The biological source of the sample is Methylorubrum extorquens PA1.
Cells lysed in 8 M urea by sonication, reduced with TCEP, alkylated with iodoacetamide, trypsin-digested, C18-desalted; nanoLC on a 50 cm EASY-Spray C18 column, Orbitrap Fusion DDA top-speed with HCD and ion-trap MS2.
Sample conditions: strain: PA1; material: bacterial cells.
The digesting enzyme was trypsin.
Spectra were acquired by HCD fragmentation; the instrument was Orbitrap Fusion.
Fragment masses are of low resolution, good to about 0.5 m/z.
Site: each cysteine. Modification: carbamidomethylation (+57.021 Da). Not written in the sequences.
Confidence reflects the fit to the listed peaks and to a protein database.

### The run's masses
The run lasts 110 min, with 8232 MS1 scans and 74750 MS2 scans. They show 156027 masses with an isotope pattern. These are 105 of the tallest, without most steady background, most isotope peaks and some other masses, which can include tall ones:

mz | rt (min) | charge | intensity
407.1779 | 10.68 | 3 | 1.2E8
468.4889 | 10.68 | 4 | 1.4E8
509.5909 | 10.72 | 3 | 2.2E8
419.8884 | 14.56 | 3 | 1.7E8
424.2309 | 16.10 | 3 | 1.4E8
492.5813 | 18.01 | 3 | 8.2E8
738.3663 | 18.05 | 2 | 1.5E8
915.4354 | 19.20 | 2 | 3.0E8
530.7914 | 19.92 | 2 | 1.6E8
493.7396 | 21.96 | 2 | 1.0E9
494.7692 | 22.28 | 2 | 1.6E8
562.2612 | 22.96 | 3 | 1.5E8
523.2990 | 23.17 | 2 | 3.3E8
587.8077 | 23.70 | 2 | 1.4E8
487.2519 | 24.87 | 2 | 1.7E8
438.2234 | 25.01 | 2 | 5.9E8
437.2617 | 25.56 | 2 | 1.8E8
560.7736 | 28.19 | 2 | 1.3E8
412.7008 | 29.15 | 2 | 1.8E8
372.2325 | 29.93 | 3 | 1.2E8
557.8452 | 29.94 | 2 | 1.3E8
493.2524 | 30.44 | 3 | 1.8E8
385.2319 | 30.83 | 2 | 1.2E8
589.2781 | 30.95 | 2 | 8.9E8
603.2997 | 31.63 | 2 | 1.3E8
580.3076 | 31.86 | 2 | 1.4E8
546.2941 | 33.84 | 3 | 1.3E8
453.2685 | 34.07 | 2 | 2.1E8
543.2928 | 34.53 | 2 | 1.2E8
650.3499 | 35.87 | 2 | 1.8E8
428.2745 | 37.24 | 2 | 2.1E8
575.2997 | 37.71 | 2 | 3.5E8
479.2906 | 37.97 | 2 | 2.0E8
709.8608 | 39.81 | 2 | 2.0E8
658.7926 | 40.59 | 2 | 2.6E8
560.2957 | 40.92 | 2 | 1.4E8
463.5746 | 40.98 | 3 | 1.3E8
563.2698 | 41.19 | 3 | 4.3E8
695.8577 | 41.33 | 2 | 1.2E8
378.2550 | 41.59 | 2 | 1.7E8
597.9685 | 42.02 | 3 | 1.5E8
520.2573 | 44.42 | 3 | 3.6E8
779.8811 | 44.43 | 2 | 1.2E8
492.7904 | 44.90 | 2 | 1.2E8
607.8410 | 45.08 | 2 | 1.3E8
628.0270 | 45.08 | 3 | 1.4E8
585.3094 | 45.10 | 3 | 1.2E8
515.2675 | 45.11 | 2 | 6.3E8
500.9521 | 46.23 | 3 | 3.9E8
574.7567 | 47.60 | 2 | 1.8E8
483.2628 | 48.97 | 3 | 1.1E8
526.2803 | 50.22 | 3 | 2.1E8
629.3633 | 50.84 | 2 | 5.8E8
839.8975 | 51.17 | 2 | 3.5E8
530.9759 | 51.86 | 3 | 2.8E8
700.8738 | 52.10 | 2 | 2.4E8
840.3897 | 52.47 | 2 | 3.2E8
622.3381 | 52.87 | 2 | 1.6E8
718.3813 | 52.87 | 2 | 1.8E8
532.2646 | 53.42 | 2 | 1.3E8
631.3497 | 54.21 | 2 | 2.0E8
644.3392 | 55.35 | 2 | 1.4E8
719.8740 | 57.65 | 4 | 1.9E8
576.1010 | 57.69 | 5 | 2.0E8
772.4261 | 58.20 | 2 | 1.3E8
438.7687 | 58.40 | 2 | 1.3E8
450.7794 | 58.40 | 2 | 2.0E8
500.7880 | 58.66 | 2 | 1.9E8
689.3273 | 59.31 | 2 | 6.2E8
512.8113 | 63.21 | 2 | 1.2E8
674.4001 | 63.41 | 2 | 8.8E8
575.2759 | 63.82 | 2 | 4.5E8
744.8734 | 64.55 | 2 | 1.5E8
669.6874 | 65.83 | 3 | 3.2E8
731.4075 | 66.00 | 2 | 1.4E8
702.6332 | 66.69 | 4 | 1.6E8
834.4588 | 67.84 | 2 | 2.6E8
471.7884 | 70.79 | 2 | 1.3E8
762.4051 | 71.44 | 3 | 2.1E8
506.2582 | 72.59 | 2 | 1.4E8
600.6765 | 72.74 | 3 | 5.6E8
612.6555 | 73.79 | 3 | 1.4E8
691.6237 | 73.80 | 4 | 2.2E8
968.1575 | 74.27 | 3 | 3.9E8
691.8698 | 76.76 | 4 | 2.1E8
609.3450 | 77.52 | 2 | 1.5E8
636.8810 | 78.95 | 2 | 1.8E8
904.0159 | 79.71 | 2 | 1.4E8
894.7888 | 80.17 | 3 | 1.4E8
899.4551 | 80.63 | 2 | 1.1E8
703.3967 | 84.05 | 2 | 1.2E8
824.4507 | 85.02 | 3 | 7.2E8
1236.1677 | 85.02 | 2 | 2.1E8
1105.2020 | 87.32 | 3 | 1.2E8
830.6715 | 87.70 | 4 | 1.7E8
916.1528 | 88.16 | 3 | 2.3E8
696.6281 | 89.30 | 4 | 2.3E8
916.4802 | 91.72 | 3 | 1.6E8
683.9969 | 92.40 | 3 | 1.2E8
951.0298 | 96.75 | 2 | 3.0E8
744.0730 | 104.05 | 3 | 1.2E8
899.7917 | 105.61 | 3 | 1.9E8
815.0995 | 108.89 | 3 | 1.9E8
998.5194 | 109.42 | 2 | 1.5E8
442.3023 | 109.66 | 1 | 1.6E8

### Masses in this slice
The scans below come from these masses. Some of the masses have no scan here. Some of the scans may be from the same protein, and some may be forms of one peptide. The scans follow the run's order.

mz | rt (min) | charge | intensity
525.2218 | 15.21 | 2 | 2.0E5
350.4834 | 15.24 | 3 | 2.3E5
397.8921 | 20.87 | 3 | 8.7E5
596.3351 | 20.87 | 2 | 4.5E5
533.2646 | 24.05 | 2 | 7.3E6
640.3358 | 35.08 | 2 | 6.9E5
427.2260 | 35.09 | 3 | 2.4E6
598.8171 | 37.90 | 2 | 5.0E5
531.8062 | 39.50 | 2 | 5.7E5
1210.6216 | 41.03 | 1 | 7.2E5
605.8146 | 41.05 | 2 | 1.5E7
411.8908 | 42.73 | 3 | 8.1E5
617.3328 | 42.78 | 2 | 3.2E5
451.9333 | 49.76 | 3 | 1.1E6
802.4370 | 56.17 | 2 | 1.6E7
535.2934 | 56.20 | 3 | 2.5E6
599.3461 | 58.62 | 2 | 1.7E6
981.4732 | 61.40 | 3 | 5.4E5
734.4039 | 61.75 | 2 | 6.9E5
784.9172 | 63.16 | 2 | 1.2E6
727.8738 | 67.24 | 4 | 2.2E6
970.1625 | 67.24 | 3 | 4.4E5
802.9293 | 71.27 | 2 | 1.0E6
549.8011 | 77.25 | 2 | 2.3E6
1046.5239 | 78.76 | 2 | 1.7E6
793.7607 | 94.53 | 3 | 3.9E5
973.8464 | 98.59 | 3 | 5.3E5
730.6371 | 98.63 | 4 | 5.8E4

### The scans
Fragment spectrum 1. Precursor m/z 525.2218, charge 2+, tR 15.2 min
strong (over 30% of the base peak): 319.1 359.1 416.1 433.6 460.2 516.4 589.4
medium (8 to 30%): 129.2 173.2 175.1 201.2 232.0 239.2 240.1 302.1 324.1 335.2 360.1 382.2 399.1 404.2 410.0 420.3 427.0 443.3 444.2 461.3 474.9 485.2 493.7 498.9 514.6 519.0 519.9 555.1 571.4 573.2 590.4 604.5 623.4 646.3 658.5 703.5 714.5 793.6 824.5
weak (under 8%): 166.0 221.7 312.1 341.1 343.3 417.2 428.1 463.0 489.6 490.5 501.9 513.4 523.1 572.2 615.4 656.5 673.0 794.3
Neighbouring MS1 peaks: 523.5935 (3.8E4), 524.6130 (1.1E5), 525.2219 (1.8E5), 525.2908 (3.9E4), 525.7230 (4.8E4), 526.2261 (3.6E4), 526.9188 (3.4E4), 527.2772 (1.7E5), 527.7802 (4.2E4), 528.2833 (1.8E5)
Assignment: [+43.0058]-GGSGGGGGGSSGGR, high
Source protein: Keratin, type II cytoskeletal 1 (KRT1, P04264, Homo sapiens) (or a close relative), a common contaminant
Interpreted peaks: [(175.1, "y1 +R"), (232.0, "y2 +G"), (302.1, "b4"), (359.1, "b5 +G"), (416.1, "b6 +G"), (341.1, "b5-H2O"), (516.4, "precursor-H2O^2+"), (360.1, "b5 isotope"), (417.2, "b6 isotope")]

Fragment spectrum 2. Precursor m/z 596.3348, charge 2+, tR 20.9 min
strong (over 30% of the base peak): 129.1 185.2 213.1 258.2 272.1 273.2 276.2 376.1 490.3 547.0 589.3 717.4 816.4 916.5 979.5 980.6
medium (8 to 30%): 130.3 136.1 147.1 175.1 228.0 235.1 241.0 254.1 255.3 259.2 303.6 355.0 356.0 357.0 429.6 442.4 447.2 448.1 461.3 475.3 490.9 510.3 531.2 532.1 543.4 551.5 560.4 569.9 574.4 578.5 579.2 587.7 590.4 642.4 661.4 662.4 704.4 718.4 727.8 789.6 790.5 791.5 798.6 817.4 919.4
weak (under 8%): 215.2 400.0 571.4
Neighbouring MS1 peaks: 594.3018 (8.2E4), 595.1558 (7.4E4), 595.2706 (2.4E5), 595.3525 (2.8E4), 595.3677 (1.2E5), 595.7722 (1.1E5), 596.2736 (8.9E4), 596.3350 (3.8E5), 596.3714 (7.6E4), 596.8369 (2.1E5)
Assignment: VIYVKPTDEK, very high
Source protein: Diaminopimelate decarboxylase (lysA, A0A1S1NZ40, Methylorubrum extorquens)
Interpreted peaks: [(147.1, "y1 +K"), (276.2, "y2 +E"), (589.3, "y5 +PTD"), (717.4, "y6 +K"), (816.4, "y7 +V"), (979.5, "y8 +Y"), (490.3, "y8^2+"), (547.0, "y9^2+ +I"), (213.1, "b2 +VI"), (376.1, "b3 +Y"), (475.3, "b4 +V"), (916.5, "b8"), (129.1, "y1-H2O"), (258.2, "y2-H2O"), (571.4, "y5-H2O"), (400.0, "y7-H2O^2+"), (185.2, "a2"), (447.2, "a4"), (136.1, "immonium Y"), (590.4, "y5 isotope"), (718.4, "y6 isotope"), (817.4, "y7 isotope"), (980.6, "y8 isotope")]

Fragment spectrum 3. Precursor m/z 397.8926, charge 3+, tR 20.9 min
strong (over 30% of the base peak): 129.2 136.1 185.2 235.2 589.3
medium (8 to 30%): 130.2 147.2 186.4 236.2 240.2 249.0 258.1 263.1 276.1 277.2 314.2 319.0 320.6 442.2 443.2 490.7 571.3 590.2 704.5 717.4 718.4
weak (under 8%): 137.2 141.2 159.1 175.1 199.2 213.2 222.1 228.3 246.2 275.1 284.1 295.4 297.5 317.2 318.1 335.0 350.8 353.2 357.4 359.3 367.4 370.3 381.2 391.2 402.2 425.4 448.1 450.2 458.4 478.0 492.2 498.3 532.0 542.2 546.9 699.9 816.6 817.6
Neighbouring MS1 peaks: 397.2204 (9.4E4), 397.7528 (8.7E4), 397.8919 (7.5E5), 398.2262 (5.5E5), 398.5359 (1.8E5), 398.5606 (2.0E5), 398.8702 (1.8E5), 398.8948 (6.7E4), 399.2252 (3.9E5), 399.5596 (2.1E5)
The same neutral mass as scan 2, at another charge and at about the same time. Shared peaks include that scan's b2, y1, y2, y5, y6, y7, y8^2+ and y9^2+.
Assignment: VIYVKPTDEK, very high
Source protein: Diaminopimelate decarboxylase (lysA, A0A1S1NZ40, Methylorubrum extorquens)
Interpreted peaks: [(147.2, "y1 +K"), (276.1, "y2 +E"), (391.2, "y3 +D"), (492.2, "y4 +T"), (589.3, "y5 +P"), (717.4, "y6 +K"), (240.2, "y6^3+"), (816.6, "y7 +V"), (490.7, "y8^2+ +Y"), (546.9, "y9^2+ +I"), (213.2, "b2 +VI"), (129.2, "y1-H2O"), (258.1, "y2-H2O"), (571.3, "y5-H2O"), (185.2, "a2"), (136.1, "immonium Y"), (590.2, "y5 isotope"), (718.4, "y6 isotope")]

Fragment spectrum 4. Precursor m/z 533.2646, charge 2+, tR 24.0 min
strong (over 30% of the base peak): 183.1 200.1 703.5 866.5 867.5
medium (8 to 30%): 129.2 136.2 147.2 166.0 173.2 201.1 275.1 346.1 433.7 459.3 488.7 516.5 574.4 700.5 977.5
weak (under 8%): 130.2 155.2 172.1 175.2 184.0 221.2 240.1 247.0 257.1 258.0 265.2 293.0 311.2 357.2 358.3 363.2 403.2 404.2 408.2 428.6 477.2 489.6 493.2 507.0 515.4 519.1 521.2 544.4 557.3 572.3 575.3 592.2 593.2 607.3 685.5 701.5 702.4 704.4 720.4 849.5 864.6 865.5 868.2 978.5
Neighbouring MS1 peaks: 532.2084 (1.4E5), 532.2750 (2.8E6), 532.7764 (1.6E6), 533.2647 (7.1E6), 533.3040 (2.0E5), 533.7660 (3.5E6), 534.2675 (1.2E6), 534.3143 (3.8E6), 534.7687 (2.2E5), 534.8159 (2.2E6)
Assignment: AQYEDIAQK, very high
Source protein: Keratin, type II cytoskeletal 1 (KRT1, P04264, Homo sapiens) (or a close relative), a common contaminant
Interpreted peaks: [(147.2, "y1 +K"), (275.1, "y2 +Q"), (459.3, "y4 +IA"), (574.4, "y5 +D"), (703.5, "y6 +E"), (866.5, "y7 +Y"), (433.7, "y7^2+"), (200.1, "b2 +AQ"), (363.2, "b3 +Y"), (607.3, "b5 +ED"), (720.4, "b6 +I"), (129.2, "y1-H2O"), (257.1, "y2-H2O"), (557.3, "y5-NH3"), (849.5, "y7-NH3"), (977.5, "y8-NH3"), (488.7, "y8-H2O^2+"), (183.1, "b2-NH3"), (172.1, "a2"), (346.1, "y3 or b3-NH3"), (136.2, "immonium Y"), (575.3, "y5 isotope"), (704.4, "y6 isotope"), (867.5, "y7 isotope"), (978.5, "y8-NH3 isotope")]

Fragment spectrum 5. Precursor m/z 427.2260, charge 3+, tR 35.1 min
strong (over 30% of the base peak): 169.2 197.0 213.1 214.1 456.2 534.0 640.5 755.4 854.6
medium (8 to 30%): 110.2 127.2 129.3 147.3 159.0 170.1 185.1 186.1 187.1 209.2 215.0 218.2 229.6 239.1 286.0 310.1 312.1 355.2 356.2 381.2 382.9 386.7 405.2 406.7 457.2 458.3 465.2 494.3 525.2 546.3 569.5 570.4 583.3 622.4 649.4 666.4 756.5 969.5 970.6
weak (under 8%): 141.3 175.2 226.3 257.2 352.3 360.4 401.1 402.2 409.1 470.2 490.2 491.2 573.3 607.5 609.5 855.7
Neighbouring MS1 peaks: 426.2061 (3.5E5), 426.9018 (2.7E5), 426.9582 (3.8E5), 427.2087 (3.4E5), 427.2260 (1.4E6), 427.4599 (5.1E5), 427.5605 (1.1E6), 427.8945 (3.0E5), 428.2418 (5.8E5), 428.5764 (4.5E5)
Assignment: VNPDVDALTHAK, very high
Source protein: Diaminopimelate decarboxylase (lysA, A0A1S1NZ40, Methylorubrum extorquens)
Interpreted peaks: [(147.3, "y1 +K"), (218.2, "y2 +A"), (355.2, "y3 +H"), (456.2, "y4 +T"), (569.5, "y5 +L"), (640.5, "y6 +A"), (755.4, "y7 +D"), (854.6, "y8 +V"), (969.5, "y9 +D"), (534.0, "y10^2+ +P"), (525.2, "b5"), (356.2, "b7^2+ +DA"), (409.1, "b4-NH3"), (622.4, "b6-H2O or y6-H2O"), (110.2, "immonium H"), (457.2, "y4 isotope"), (756.5, "y7 isotope"), (855.7, "y8 isotope"), (970.6, "y9 isotope")]

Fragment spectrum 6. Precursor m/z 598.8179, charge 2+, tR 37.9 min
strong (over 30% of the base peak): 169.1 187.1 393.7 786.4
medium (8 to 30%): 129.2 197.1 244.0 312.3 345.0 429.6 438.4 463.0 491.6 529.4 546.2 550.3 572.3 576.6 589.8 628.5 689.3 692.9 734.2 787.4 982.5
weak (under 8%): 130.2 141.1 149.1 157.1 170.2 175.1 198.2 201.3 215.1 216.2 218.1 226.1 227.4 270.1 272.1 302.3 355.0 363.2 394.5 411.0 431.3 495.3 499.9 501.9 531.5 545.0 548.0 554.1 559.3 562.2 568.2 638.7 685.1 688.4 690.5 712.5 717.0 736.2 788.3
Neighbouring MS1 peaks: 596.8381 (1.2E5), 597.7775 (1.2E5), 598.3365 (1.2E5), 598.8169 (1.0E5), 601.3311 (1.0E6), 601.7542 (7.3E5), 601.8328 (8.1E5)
Assignment: TLPVPADGEAAR, moderate
Source protein: Helicase, ATP-dependent (hrpB, A0A2N9AK80, Methylorubrum extorquens), if the peptide is right
Interpreted peaks: [(175.1, "y1 +R"), (689.3, "y7"), (786.4, "y8 +P"), (393.7, "y8^2+"), (982.5, "y10 +PV"), (215.1, "b2 +TL"), (312.3, "b3 +P"), (157.1, "y1-H2O"), (197.1, "b2-H2O"), (187.1, "a2"), (589.8, "precursor-H2O^2+"), (787.4, "y8 isotope")]

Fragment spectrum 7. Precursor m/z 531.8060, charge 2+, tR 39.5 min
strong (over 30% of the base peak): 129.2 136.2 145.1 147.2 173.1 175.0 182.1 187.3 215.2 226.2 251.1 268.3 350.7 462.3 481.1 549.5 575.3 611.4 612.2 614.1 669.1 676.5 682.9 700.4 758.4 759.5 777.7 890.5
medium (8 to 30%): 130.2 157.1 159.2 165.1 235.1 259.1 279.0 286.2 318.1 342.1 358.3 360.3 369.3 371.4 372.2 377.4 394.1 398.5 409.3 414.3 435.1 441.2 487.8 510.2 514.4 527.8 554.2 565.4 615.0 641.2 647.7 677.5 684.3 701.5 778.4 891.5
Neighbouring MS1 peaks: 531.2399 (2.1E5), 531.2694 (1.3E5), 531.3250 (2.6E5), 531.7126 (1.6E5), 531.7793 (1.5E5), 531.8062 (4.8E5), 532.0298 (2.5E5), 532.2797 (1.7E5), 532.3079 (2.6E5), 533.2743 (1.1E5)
Assignment: ATLTTISVEK, high
Source protein: Chromate resistance protein (KEC54_08550, A0AAX3WJI0, Methylorubrum extorquens)
Interpreted peaks: [(147.2, "y1 +K"), (462.3, "y4 +SVE"), (575.3, "y5 +I"), (676.5, "y6 +T"), (777.7, "y7 +T"), (890.5, "y8 +L"), (173.1, "b2 +AT"), (286.2, "b3 +L"), (129.2, "y1-H2O"), (358.3, "y3-NH3"), (268.3, "b3-H2O"), (145.1, "a2"), (677.5, "y6 isotope"), (891.5, "y8 isotope")]

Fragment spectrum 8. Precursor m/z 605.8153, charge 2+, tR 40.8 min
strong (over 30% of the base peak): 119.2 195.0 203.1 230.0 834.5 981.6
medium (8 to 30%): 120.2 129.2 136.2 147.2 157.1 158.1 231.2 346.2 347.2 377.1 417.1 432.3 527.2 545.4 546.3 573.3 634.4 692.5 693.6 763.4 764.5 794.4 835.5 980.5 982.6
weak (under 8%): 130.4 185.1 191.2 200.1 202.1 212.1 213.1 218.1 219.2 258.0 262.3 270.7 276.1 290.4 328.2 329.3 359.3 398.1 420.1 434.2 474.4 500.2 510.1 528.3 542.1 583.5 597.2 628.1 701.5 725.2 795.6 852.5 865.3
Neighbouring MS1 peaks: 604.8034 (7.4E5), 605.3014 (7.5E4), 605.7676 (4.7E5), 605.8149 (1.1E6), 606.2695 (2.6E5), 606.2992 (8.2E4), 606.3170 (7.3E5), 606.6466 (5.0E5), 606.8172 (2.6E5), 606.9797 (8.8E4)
Assignment: TQFAAFQAQAK, very high
Source protein: Phasin (KEC54_12575, A0AAX3WLM2, Methylorubrum extorquens)
Interpreted peaks: [(147.2, "y1 +K"), (218.1, "y2 +A"), (346.2, "y3 +Q"), (417.1, "y4 +A"), (545.4, "y5 +Q"), (692.5, "y6 +F"), (763.4, "y7 +A"), (834.5, "y8 +A"), (981.6, "y9 +F"), (230.0, "b2 +TQ"), (377.1, "b3 +F"), (794.4, "b7"), (865.3, "b8 +A"), (129.2, "y1-H2O"), (200.1, "y2-H2O"), (328.2, "y3-H2O"), (212.1, "b2-H2O"), (359.3, "b3-H2O"), (202.1, "a2"), (693.6, "y6 isotope"), (764.5, "y7 isotope"), (835.5, "y8 isotope"), (982.6, "y9 isotope")]

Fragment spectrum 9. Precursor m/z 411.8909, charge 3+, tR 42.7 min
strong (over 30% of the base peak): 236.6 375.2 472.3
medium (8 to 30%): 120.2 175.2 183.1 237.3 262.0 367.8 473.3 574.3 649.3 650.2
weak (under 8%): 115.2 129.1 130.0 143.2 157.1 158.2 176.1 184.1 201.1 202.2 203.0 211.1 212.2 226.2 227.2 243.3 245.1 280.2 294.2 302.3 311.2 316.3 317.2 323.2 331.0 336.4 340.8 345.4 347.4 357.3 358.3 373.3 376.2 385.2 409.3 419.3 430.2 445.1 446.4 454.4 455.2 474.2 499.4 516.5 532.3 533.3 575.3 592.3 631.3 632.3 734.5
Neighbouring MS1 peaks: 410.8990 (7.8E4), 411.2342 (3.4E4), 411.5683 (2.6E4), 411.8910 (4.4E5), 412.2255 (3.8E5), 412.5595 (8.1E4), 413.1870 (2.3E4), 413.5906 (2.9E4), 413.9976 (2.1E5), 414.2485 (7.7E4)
Assignment: SDNKFGIPISR, very high
Source protein: Diaminopimelate decarboxylase (lysA, A0A1S1NZ40, Methylorubrum extorquens)
Interpreted peaks: [(175.2, "y1 +R"), (262.0, "y2 +S"), (375.2, "y3 +I"), (472.3, "y4 +P"), (236.6, "y4^2+"), (203.0, "b2 +SD"), (445.1, "b4 +NK"), (592.3, "b5 +F"), (649.3, "b6 +G"), (574.3, "y10^2+ or b5-H2O"), (120.2, "immonium F"), (376.2, "y3 isotope"), (473.3, "y4 isotope"), (650.2, "b6 isotope")]

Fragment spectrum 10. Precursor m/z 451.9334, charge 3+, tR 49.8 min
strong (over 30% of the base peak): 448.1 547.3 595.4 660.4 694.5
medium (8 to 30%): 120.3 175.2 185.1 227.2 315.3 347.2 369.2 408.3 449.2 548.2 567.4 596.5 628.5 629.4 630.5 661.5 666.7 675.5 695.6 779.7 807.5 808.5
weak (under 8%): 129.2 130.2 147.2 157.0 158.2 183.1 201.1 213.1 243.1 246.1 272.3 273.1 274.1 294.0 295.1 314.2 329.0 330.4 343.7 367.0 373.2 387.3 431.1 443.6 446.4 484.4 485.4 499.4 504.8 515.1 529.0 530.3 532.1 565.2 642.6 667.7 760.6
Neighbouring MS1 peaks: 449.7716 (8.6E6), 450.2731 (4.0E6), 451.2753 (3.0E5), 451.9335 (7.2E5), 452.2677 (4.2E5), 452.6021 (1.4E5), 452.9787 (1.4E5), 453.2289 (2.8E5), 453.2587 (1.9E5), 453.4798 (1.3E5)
Assignment: RLVPEVLVTGDR, very high
Source protein: Diaminopimelate decarboxylase (lysA, A0A1S1NZ40, Methylorubrum extorquens)
Interpreted peaks: [(175.2, "y1 +R"), (347.2, "y3 +GD"), (448.1, "y4 +T"), (547.3, "y5 +V"), (660.4, "y6 +L"), (369.2, "b3 +RLV"), (185.1, "b3^2+"), (595.4, "b5 +PE"), (694.5, "b6 +V"), (807.5, "b7 +L"), (530.3, "y5-NH3"), (129.2, "a1"), (567.4, "a5"), (449.2, "y4 isotope"), (548.2, "y5 isotope"), (596.5, "b5 isotope"), (661.5, "y6 isotope"), (695.6, "b6 isotope")]

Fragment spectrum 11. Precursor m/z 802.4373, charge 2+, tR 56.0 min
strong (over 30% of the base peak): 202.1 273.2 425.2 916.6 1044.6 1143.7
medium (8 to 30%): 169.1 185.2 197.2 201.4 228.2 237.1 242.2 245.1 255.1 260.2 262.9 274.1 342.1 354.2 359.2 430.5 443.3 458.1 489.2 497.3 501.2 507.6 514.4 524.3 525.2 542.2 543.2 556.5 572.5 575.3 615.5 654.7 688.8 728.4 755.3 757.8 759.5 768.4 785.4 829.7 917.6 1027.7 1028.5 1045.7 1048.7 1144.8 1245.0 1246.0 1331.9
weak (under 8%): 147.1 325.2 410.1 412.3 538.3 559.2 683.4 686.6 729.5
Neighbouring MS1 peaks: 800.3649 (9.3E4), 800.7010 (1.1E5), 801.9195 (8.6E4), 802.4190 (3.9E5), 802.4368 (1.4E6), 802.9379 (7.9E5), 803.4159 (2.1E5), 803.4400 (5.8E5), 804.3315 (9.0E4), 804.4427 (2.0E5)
Assignment: NSASTVQSTLNAAVLK, very high
Source protein: Phasin (KEC54_12575, A0AAX3WLM2, Methylorubrum extorquens)
Interpreted peaks: [(147.1, "y1 +K"), (260.2, "y2 +L"), (359.2, "y3 +V"), (430.5, "y4 +A"), (501.2, "y5 +A"), (615.5, "y6 +N"), (728.4, "y7 +L"), (829.7, "y8 +T"), (916.6, "y9 +S"), (1044.6, "y10 +Q"), (1143.7, "y11 +V"), (572.5, "y11^2+"), (1331.9, "y13 +ST"), (202.1, "b2 +NS"), (273.2, "b3 +A"), (242.2, "y2-H2O"), (412.3, "y4-H2O"), (1027.7, "y10-NH3"), (185.2, "b2-NH3"), (255.1, "b3-H2O"), (342.1, "b4-H2O"), (443.3, "b5-H2O"), (245.1, "a3"), (729.5, "y7 isotope"), (917.6, "y9 isotope"), (1028.5, "y10-NH3 isotope"), (1045.7, "y10 isotope"), (1144.8, "y11 isotope")]

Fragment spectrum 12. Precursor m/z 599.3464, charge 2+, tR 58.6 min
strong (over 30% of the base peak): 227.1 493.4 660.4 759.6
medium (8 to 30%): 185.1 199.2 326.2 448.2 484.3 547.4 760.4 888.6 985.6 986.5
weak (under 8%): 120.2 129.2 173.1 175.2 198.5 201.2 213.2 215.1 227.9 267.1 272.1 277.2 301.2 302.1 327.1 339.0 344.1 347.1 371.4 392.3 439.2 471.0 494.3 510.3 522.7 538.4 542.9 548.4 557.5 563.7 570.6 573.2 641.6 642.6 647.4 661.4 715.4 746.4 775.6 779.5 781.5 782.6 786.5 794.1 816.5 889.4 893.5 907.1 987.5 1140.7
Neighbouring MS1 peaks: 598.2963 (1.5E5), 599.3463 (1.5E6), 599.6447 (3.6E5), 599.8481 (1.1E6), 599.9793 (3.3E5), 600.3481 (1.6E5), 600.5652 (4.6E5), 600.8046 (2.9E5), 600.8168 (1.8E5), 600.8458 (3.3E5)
Relative to scan 10, the neutral mass is about 156.10 Da lighter. Recurring here: that scan's y1, y3, y4, y5 and y6. Moved by the same mass: that scan's b3 to 213.2 (b2 here), b5 to 439.2 (b4 here), b6 to 538.4 (b5 here).
Assignment: LVPEVLVTGDR, very high
Source protein: Diaminopimelate decarboxylase (lysA, A0A1S1NZ40, Methylorubrum extorquens)
Interpreted peaks: [(175.2, "y1 +R"), (347.1, "y3 +GD"), (448.2, "y4 +T"), (547.4, "y5 +V"), (660.4, "y6 +L"), (759.6, "y7 +V"), (888.6, "y8 +E"), (985.6, "y9 +P"), (493.4, "y9^2+"), (542.9, "y10^2+ +V"), (213.2, "b2 +LV"), (439.2, "b4 +PE"), (538.4, "b5 +V"), (272.1, "y2-H2O"), (484.3, "y9-H2O^2+"), (185.1, "a2"), (548.4, "y5 isotope"), (661.4, "y6 isotope"), (760.4, "y7 isotope"), (889.4, "y8 isotope"), (986.5, "y9 isotope")]

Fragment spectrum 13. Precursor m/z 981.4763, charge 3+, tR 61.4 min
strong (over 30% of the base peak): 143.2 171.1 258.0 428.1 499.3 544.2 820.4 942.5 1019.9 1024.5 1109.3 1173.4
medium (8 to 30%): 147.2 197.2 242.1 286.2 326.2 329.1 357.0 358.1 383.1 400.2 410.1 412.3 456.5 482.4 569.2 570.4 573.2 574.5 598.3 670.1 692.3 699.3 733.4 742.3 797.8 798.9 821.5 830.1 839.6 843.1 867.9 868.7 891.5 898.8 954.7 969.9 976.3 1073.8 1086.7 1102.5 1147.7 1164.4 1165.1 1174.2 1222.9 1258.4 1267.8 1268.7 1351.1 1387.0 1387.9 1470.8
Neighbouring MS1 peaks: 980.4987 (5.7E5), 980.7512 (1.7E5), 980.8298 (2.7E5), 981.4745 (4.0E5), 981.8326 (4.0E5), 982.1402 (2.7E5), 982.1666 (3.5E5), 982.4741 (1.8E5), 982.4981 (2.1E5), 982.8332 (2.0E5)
Assignment: AVADAAVQAVSCTIDSPAEPTGEEPGKGKS, high
Source protein: DUF1254 domain-containing protein (TK0001_5278, A0A2N9AX06, Methylorubrum extorquens)
Interpreted peaks: [(573.2, "y6"), (544.2, "y11^2+"), (692.3, "y14^2+ +PAE"), (1073.8, "y21^2+"), (1109.3, "y22^2+ +A"), (1173.4, "y23^2+ +Q"), (1222.9, "y24^2+ +V"), (1258.4, "y25^2+ +A"), (1351.1, "y27^2+ +DA"), (1387.0, "y28^2+ +A"), (171.1, "b2 +AV"), (242.1, "b3 +A"), (357.0, "b4 +D"), (428.1, "b5 +A"), (499.3, "b6 +A"), (598.3, "b7 +V"), (891.5, "y18-H2O^2+"), (410.1, "b5-H2O"), (329.1, "a4")]

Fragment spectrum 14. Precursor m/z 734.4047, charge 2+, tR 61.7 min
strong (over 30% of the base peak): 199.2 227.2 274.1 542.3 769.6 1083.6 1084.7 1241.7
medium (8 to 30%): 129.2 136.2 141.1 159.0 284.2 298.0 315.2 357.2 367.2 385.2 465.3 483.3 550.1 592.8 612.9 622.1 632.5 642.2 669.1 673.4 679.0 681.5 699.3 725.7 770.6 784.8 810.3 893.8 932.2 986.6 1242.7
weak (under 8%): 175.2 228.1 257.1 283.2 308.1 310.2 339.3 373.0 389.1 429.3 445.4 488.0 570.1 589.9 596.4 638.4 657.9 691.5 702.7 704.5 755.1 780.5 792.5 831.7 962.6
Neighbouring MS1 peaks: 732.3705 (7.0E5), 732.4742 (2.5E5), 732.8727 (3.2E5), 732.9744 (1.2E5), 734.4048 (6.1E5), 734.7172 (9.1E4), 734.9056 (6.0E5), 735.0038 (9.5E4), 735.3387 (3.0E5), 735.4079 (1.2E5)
Assignment: LIGTPGCPAIVDVR, very high
Source protein: Chromate resistance protein (KEC54_08550, A0AAX3WJI0, Methylorubrum extorquens)
Interpreted peaks: [(175.2, "y1 +R"), (274.1, "y2 +V"), (389.1, "y3 +D"), (488.0, "y4 +V"), (769.6, "y7 +PAI"), (986.6, "y9 +GC"), (1083.6, "y10 +P"), (542.3, "y10^2+"), (592.8, "y11^2+ +T"), (1241.7, "y12 +G"), (227.2, "b2 +LI"), (284.2, "b3 +G"), (385.2, "b4 +T"), (699.3, "b7 +PGC"), (257.1, "y2-NH3"), (367.2, "b4-H2O"), (962.6, "b10-H2O"), (199.2, "a2"), (357.2, "a4"), (465.3, "y8^2+ or b5-NH3"), (725.7, "precursor-H2O^2+"), (770.6, "y7 isotope"), (1084.7, "y10 isotope"), (1242.7, "y12 isotope")]

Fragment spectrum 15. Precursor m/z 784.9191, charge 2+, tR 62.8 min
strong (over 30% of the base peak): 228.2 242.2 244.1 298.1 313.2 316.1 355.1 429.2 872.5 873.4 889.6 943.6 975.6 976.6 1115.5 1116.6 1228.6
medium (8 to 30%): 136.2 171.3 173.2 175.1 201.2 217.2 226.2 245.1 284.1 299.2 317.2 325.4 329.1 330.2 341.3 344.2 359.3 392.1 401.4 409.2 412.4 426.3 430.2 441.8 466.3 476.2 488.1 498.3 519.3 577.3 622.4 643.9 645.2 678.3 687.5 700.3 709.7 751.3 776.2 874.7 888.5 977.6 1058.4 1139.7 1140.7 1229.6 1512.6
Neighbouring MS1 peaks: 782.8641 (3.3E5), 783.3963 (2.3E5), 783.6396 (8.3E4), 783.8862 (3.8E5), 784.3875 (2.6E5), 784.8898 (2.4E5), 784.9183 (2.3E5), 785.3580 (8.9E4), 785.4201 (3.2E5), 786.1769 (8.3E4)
Assignment: VAGLLGDAPVVESEGR, very high
Source protein: Helicase, ATP-dependent (hrpB, A0A2N9AK80, Methylorubrum extorquens)
Interpreted peaks: [(175.1, "y1 +R"), (577.3, "y5"), (872.5, "y8 +PVV"), (943.6, "y9 +A"), (1058.4, "y10 +D"), (1115.5, "y11 +G"), (1228.6, "y12 +L"), (171.3, "b2 +VA"), (228.2, "b3 +G"), (341.3, "b4 +L"), (344.2, "y3-NH3"), (426.3, "a5"), (776.2, "precursor-H2O^2+"), (873.4, "y8 isotope"), (1116.6, "y11 isotope"), (1229.6, "y12 isotope")]

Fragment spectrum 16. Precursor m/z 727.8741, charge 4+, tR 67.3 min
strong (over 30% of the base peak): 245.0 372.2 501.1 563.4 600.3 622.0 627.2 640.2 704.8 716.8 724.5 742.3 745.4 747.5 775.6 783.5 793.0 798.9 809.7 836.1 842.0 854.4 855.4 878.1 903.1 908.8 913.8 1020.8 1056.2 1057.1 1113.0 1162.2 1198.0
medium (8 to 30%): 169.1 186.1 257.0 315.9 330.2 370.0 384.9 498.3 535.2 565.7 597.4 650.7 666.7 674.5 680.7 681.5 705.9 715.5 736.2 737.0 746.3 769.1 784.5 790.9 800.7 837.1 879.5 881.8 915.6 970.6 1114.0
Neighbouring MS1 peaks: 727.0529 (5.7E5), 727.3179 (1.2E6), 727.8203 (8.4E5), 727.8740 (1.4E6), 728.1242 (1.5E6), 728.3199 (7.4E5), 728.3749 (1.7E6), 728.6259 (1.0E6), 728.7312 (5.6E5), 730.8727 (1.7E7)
Assignment: ANSNQAVLATLAHQGAGMDIVSEGELRR, very high
Source protein: Diaminopimelate decarboxylase (lysA, A0A1S1NZ40, Methylorubrum extorquens)
Interpreted peaks: [(315.9, "y5^2+"), (745.4, "y14^2+"), (809.7, "y15^2+ +Q"), (878.1, "y16^2+ +H"), (913.8, "y17^2+ +A"), (1020.8, "y19^2+ +TL"), (680.7, "y19^3+"), (1056.2, "y20^2+ +A"), (1113.0, "y21^2+ +L"), (1162.2, "y22^2+ +V"), (1198.0, "y23^2+ +A"), (798.9, "y23^3+"), (879.5, "y25^3+ +NQ"), (908.8, "y26^3+ +S"), (186.1, "b2 +AN"), (169.1, "b2-NH3"), (498.3, "b5-NH3"), (245.0, "a3"), (742.3, "y21^3+ or y6-NH3")]

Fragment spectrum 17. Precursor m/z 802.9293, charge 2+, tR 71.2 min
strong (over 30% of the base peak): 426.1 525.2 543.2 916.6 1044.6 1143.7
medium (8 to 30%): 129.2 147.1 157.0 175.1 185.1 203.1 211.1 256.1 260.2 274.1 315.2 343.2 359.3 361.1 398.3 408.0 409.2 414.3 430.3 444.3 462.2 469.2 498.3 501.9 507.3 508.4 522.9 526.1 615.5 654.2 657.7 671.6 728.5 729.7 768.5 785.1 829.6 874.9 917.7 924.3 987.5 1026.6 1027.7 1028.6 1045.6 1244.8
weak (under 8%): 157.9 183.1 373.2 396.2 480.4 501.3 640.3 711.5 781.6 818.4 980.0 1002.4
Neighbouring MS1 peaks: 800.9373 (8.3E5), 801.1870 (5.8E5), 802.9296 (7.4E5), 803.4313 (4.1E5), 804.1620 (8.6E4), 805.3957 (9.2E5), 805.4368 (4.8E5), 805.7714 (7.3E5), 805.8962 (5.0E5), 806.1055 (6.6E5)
Against scan 11, the neutral mass is about 0.98 Da heavier. The peaks in common include scan 11's y4, y5, y6, y7, y8, y9, y10 and y11.
Assignment: N[+0.9840]SASTVQSTLNAAVLK, very high
Source protein: Phasin (KEC54_12575, A0AAX3WLM2, Methylorubrum extorquens)
Interpreted peaks: [(147.1, "y1 +K"), (260.2, "y2 +L"), (359.3, "y3 +V"), (430.3, "y4 +A"), (501.3, "y5 +A"), (615.5, "y6 +N"), (728.5, "y7 +L"), (829.6, "y8 +T"), (916.6, "y9 +S"), (1044.6, "y10 +Q"), (522.9, "y10^2+"), (1143.7, "y11 +V"), (1244.8, "y12 +T"), (203.1, "b2 +N[+0.9840]S"), (274.1, "b3 +A"), (361.1, "b4 +S"), (462.2, "b5 +T"), (129.2, "y1-H2O"), (711.5, "y7-NH3"), (1026.6, "y10-H2O"), (185.1, "b2-H2O"), (256.1, "b3-H2O"), (343.2, "b4-H2O"), (543.2, "b6-H2O"), (175.1, "a2"), (729.7, "y7 isotope"), (917.7, "y9 isotope"), (1045.6, "y10 isotope")]

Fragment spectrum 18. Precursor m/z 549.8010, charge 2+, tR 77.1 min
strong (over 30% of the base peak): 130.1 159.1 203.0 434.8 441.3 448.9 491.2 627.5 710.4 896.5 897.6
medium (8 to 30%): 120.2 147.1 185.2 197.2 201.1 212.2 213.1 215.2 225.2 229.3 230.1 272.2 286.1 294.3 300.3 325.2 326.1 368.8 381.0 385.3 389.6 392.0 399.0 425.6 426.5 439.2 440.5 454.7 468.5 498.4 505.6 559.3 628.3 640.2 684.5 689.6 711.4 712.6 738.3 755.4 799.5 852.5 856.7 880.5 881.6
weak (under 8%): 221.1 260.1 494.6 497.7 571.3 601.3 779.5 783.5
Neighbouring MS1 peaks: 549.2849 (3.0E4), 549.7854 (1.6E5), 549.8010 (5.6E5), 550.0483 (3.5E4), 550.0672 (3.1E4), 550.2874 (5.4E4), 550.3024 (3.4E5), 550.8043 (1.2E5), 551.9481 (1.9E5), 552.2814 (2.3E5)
Assignment: LDRLPDWLA, high
Source protein: Diaminopimelate decarboxylase (lysA, A0A1S1NZ40, Methylorubrum extorquens)
Interpreted peaks: [(203.0, "y2 +LA"), (601.3, "y5 +PDW"), (229.3, "b2 +LD"), (385.3, "b3 +R"), (498.4, "b4 +L"), (710.4, "b6 +PD"), (896.5, "b7 +W"), (448.9, "b7^2+"), (185.2, "y2-H2O"), (852.5, "y7-H2O"), (201.1, "a2"), (159.1, "immonium W"), (711.4, "b6 isotope"), (897.6, "b7 isotope")]

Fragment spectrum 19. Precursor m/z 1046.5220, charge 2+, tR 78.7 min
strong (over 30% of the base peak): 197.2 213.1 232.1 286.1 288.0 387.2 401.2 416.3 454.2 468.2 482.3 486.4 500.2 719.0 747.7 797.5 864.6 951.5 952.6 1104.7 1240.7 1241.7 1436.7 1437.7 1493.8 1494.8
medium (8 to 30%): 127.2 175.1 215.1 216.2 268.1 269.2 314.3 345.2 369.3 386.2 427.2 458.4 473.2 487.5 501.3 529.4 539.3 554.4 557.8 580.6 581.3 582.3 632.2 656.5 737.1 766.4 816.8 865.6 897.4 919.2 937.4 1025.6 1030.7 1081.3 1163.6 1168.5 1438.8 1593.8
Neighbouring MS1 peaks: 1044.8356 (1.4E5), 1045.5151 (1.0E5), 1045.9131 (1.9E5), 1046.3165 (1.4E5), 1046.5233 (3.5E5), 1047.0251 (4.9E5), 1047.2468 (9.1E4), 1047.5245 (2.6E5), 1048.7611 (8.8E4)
Assignment: LTADVVGPVCESGDYLALGR, very high
Source protein: Diaminopimelate decarboxylase (lysA, A0A1S1NZ40, Methylorubrum extorquens)
Interpreted peaks: [(175.1, "y1 +R"), (232.1, "y2 +G"), (345.2, "y3 +L"), (416.3, "y4 +A"), (529.4, "y5 +L"), (864.6, "y8 +GDY"), (951.5, "y9 +S"), (1240.7, "y11 +CE"), (1436.7, "y13 +PV"), (719.0, "y13^2+"), (1493.8, "y14 +G"), (747.7, "y14^2+"), (215.1, "b2 +LT"), (286.1, "b3 +A"), (401.2, "b4 +D"), (500.2, "b5 +V"), (656.5, "b7 +VG"), (197.2, "b2-H2O"), (268.1, "b3-H2O"), (482.3, "b5-H2O"), (581.3, "b6-H2O"), (582.3, "b6-NH3"), (501.3, "b5 isotope"), (1437.7, "y13 isotope")]

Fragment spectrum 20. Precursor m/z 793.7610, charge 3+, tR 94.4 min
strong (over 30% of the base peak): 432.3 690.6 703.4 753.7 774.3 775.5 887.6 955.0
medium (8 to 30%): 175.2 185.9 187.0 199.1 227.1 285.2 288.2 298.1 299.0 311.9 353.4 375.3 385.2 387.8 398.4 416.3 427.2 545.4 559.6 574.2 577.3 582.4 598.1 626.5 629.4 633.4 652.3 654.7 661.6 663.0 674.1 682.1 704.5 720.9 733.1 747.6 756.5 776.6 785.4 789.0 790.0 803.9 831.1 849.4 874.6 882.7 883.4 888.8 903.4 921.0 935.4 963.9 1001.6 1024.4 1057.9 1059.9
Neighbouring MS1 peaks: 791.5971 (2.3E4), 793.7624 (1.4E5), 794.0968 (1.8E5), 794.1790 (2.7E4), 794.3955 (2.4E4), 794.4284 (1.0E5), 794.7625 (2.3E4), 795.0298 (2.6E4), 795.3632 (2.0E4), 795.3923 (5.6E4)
Assignment: GADTGRPDLAPEAAGLLAASLGLSR, very high
Source protein: Chromate resistance protein (KEC54_08550, A0AAX3WJI0, Methylorubrum extorquens)
Interpreted peaks: [(175.2, "y1 +R"), (375.3, "y3 +LS"), (432.3, "y4 +G"), (545.4, "y5 +L"), (703.4, "y7 +AS"), (774.3, "y8 +A"), (387.8, "y8^2+"), (887.6, "y9 +L"), (883.4, "b9"), (626.5, "b13^2+"), (690.6, "b15^2+ +AG"), (874.6, "b19^2+"), (756.5, "y8-H2O"), (704.5, "y7 isotope"), (888.8, "y9 isotope")]

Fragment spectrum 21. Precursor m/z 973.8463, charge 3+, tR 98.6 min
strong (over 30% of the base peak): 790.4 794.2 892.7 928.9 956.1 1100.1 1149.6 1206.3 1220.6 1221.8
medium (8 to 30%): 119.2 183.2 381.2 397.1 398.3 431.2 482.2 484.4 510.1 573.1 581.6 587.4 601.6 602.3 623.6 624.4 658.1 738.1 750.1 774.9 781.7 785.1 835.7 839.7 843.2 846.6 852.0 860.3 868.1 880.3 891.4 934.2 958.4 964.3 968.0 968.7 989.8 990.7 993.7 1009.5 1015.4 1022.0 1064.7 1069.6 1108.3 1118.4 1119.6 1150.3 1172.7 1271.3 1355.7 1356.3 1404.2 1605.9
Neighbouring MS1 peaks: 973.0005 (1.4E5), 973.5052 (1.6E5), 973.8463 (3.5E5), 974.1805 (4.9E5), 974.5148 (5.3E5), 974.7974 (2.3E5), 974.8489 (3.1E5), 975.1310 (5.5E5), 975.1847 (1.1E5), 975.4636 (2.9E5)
Assignment: LPGLEIVGVDAHIGSQITDLTPFDNAAR, very high
Source protein: Diaminopimelate decarboxylase (lysA, A0A1S1NZ40, Methylorubrum extorquens)
Interpreted peaks: [(431.2, "y4"), (790.4, "y7 +PFD"), (891.4, "y8 +T"), (1220.6, "y11 +TDL"), (774.9, "y14^2+ +SQI"), (1605.9, "y15 +G"), (860.3, "y16^2+ +I"), (928.9, "y17^2+ +H"), (964.3, "y18^2+ +A"), (1022.0, "y19^2+ +D"), (1149.6, "y22^2+ +VGV"), (1355.7, "y26^2+"), (381.2, "b4"), (510.1, "b5 +E"), (623.6, "b6 +I"), (993.7, "b10"), (1064.7, "b11 +A"), (601.6, "b12^2+ +H"), (658.1, "b13^2+ +I"), (794.2, "b16^2+ +GSQ"), (958.4, "b19^2+ +ITD"), (1015.4, "b20^2+ +L"), (785.1, "b16-H2O^2+"), (183.2, "a2"), (968.0, "precursor-H2O^3+"), (1221.8, "y11 isotope")]

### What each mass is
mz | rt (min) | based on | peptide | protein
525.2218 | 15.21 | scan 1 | [+43.0058]-GGSGGGGGGSSGGR | KRT1 of Homo sapiens (or a close relative), a contaminant
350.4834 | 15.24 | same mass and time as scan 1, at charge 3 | [+43.0058]-GGSGGGGGGSSGGR | KRT1 of Homo sapiens (or a close relative), a contaminant
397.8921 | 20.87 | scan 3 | VIYVKPTDEK | lysA
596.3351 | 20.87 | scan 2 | VIYVKPTDEK | lysA
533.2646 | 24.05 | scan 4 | AQYEDIAQK | KRT1 of Homo sapiens (or a close relative), a contaminant
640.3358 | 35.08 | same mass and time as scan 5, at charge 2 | VNPDVDALTHAK | lysA
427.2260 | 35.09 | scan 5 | VNPDVDALTHAK | lysA
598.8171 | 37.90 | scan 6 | TLPVPADGEAAR (uncertain) | hrpB, if the peptide is right
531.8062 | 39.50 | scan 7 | ATLTTISVEK | Chromate resistance protein (A0AAX3WJI0)
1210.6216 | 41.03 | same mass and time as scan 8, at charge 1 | TQFAAFQAQAK | Phasin (A0AAX3WLM2)
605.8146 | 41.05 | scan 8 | TQFAAFQAQAK | Phasin (A0AAX3WLM2)
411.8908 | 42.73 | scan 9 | SDNKFGIPISR | lysA
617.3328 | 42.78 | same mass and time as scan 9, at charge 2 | SDNKFGIPISR | lysA
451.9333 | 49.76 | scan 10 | RLVPEVLVTGDR | lysA
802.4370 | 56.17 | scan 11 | NSASTVQSTLNAAVLK | Phasin (A0AAX3WLM2)
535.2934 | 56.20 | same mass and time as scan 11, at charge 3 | NSASTVQSTLNAAVLK | Phasin (A0AAX3WLM2)
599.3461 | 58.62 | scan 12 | LVPEVLVTGDR | lysA
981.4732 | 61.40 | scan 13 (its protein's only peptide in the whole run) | AVADAAVQAVSCTIDSPAEPTGEEPGKGKS | DUF1254 domain-containing protein (A0A2N9AX06) (rests on one peptide)
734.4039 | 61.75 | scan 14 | LIGTPGCPAIVDVR | Chromate resistance protein (A0AAX3WJI0)
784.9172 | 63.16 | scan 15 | VAGLLGDAPVVESEGR | hrpB
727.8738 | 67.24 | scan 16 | ANSNQAVLATLAHQGAGMDIVSEGELRR | lysA
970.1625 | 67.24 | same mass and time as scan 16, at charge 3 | ANSNQAVLATLAHQGAGMDIVSEGELRR | lysA
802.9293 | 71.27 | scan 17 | N[+0.9840]SASTVQSTLNAAVLK | Phasin (A0AAX3WLM2)
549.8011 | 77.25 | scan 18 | LDRLPDWLA | lysA
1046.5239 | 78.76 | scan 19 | LTADVVGPVCESGDYLALGR | lysA
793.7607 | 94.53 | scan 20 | GADTGRPDLAPEAAGLLAASLGLSR | Chromate resistance protein (A0AAX3WJI0)
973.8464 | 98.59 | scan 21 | LPGLEIVGVDAHIGSQITDLTPFDNAAR | lysA
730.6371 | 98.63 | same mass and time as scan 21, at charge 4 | LPGLEIVGVDAHIGSQITDLTPFDNAAR | lysA

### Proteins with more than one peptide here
- Scans 1 and 4: 2 peptides of Keratin, type II cytoskeletal 1 (KRT1, P04264, Homo sapiens), a common contaminant. These scans cover residues 356-364 and 589-602 of its 644 residues.
- Scans 2, 3, 5, 9, 10, 12, 16, 18, 19 and 21: 9 peptides of Diaminopimelate decarboxylase (lysA, A0A1S1NZ40, Methylorubrum extorquens). These scans cover residues 61-88, 150-161, 167-177, 188-215, 291-300, 337-356, 387-398 and 414-422 of its 422 residues.
- Scans 7, 14 and 20: 3 peptides of Chromate resistance protein (KEC54_08550, A0AAX3WJI0, Methylorubrum extorquens). These scans cover residues 2-11, 15-28 and 210-234 of its 276 residues.
- Scans 8, 11 and 17: 2 peptides of Phasin (KEC54_12575, A0AAX3WLM2, Methylorubrum extorquens). These scans cover residues 43-58 and 96-106 of its 118 residues.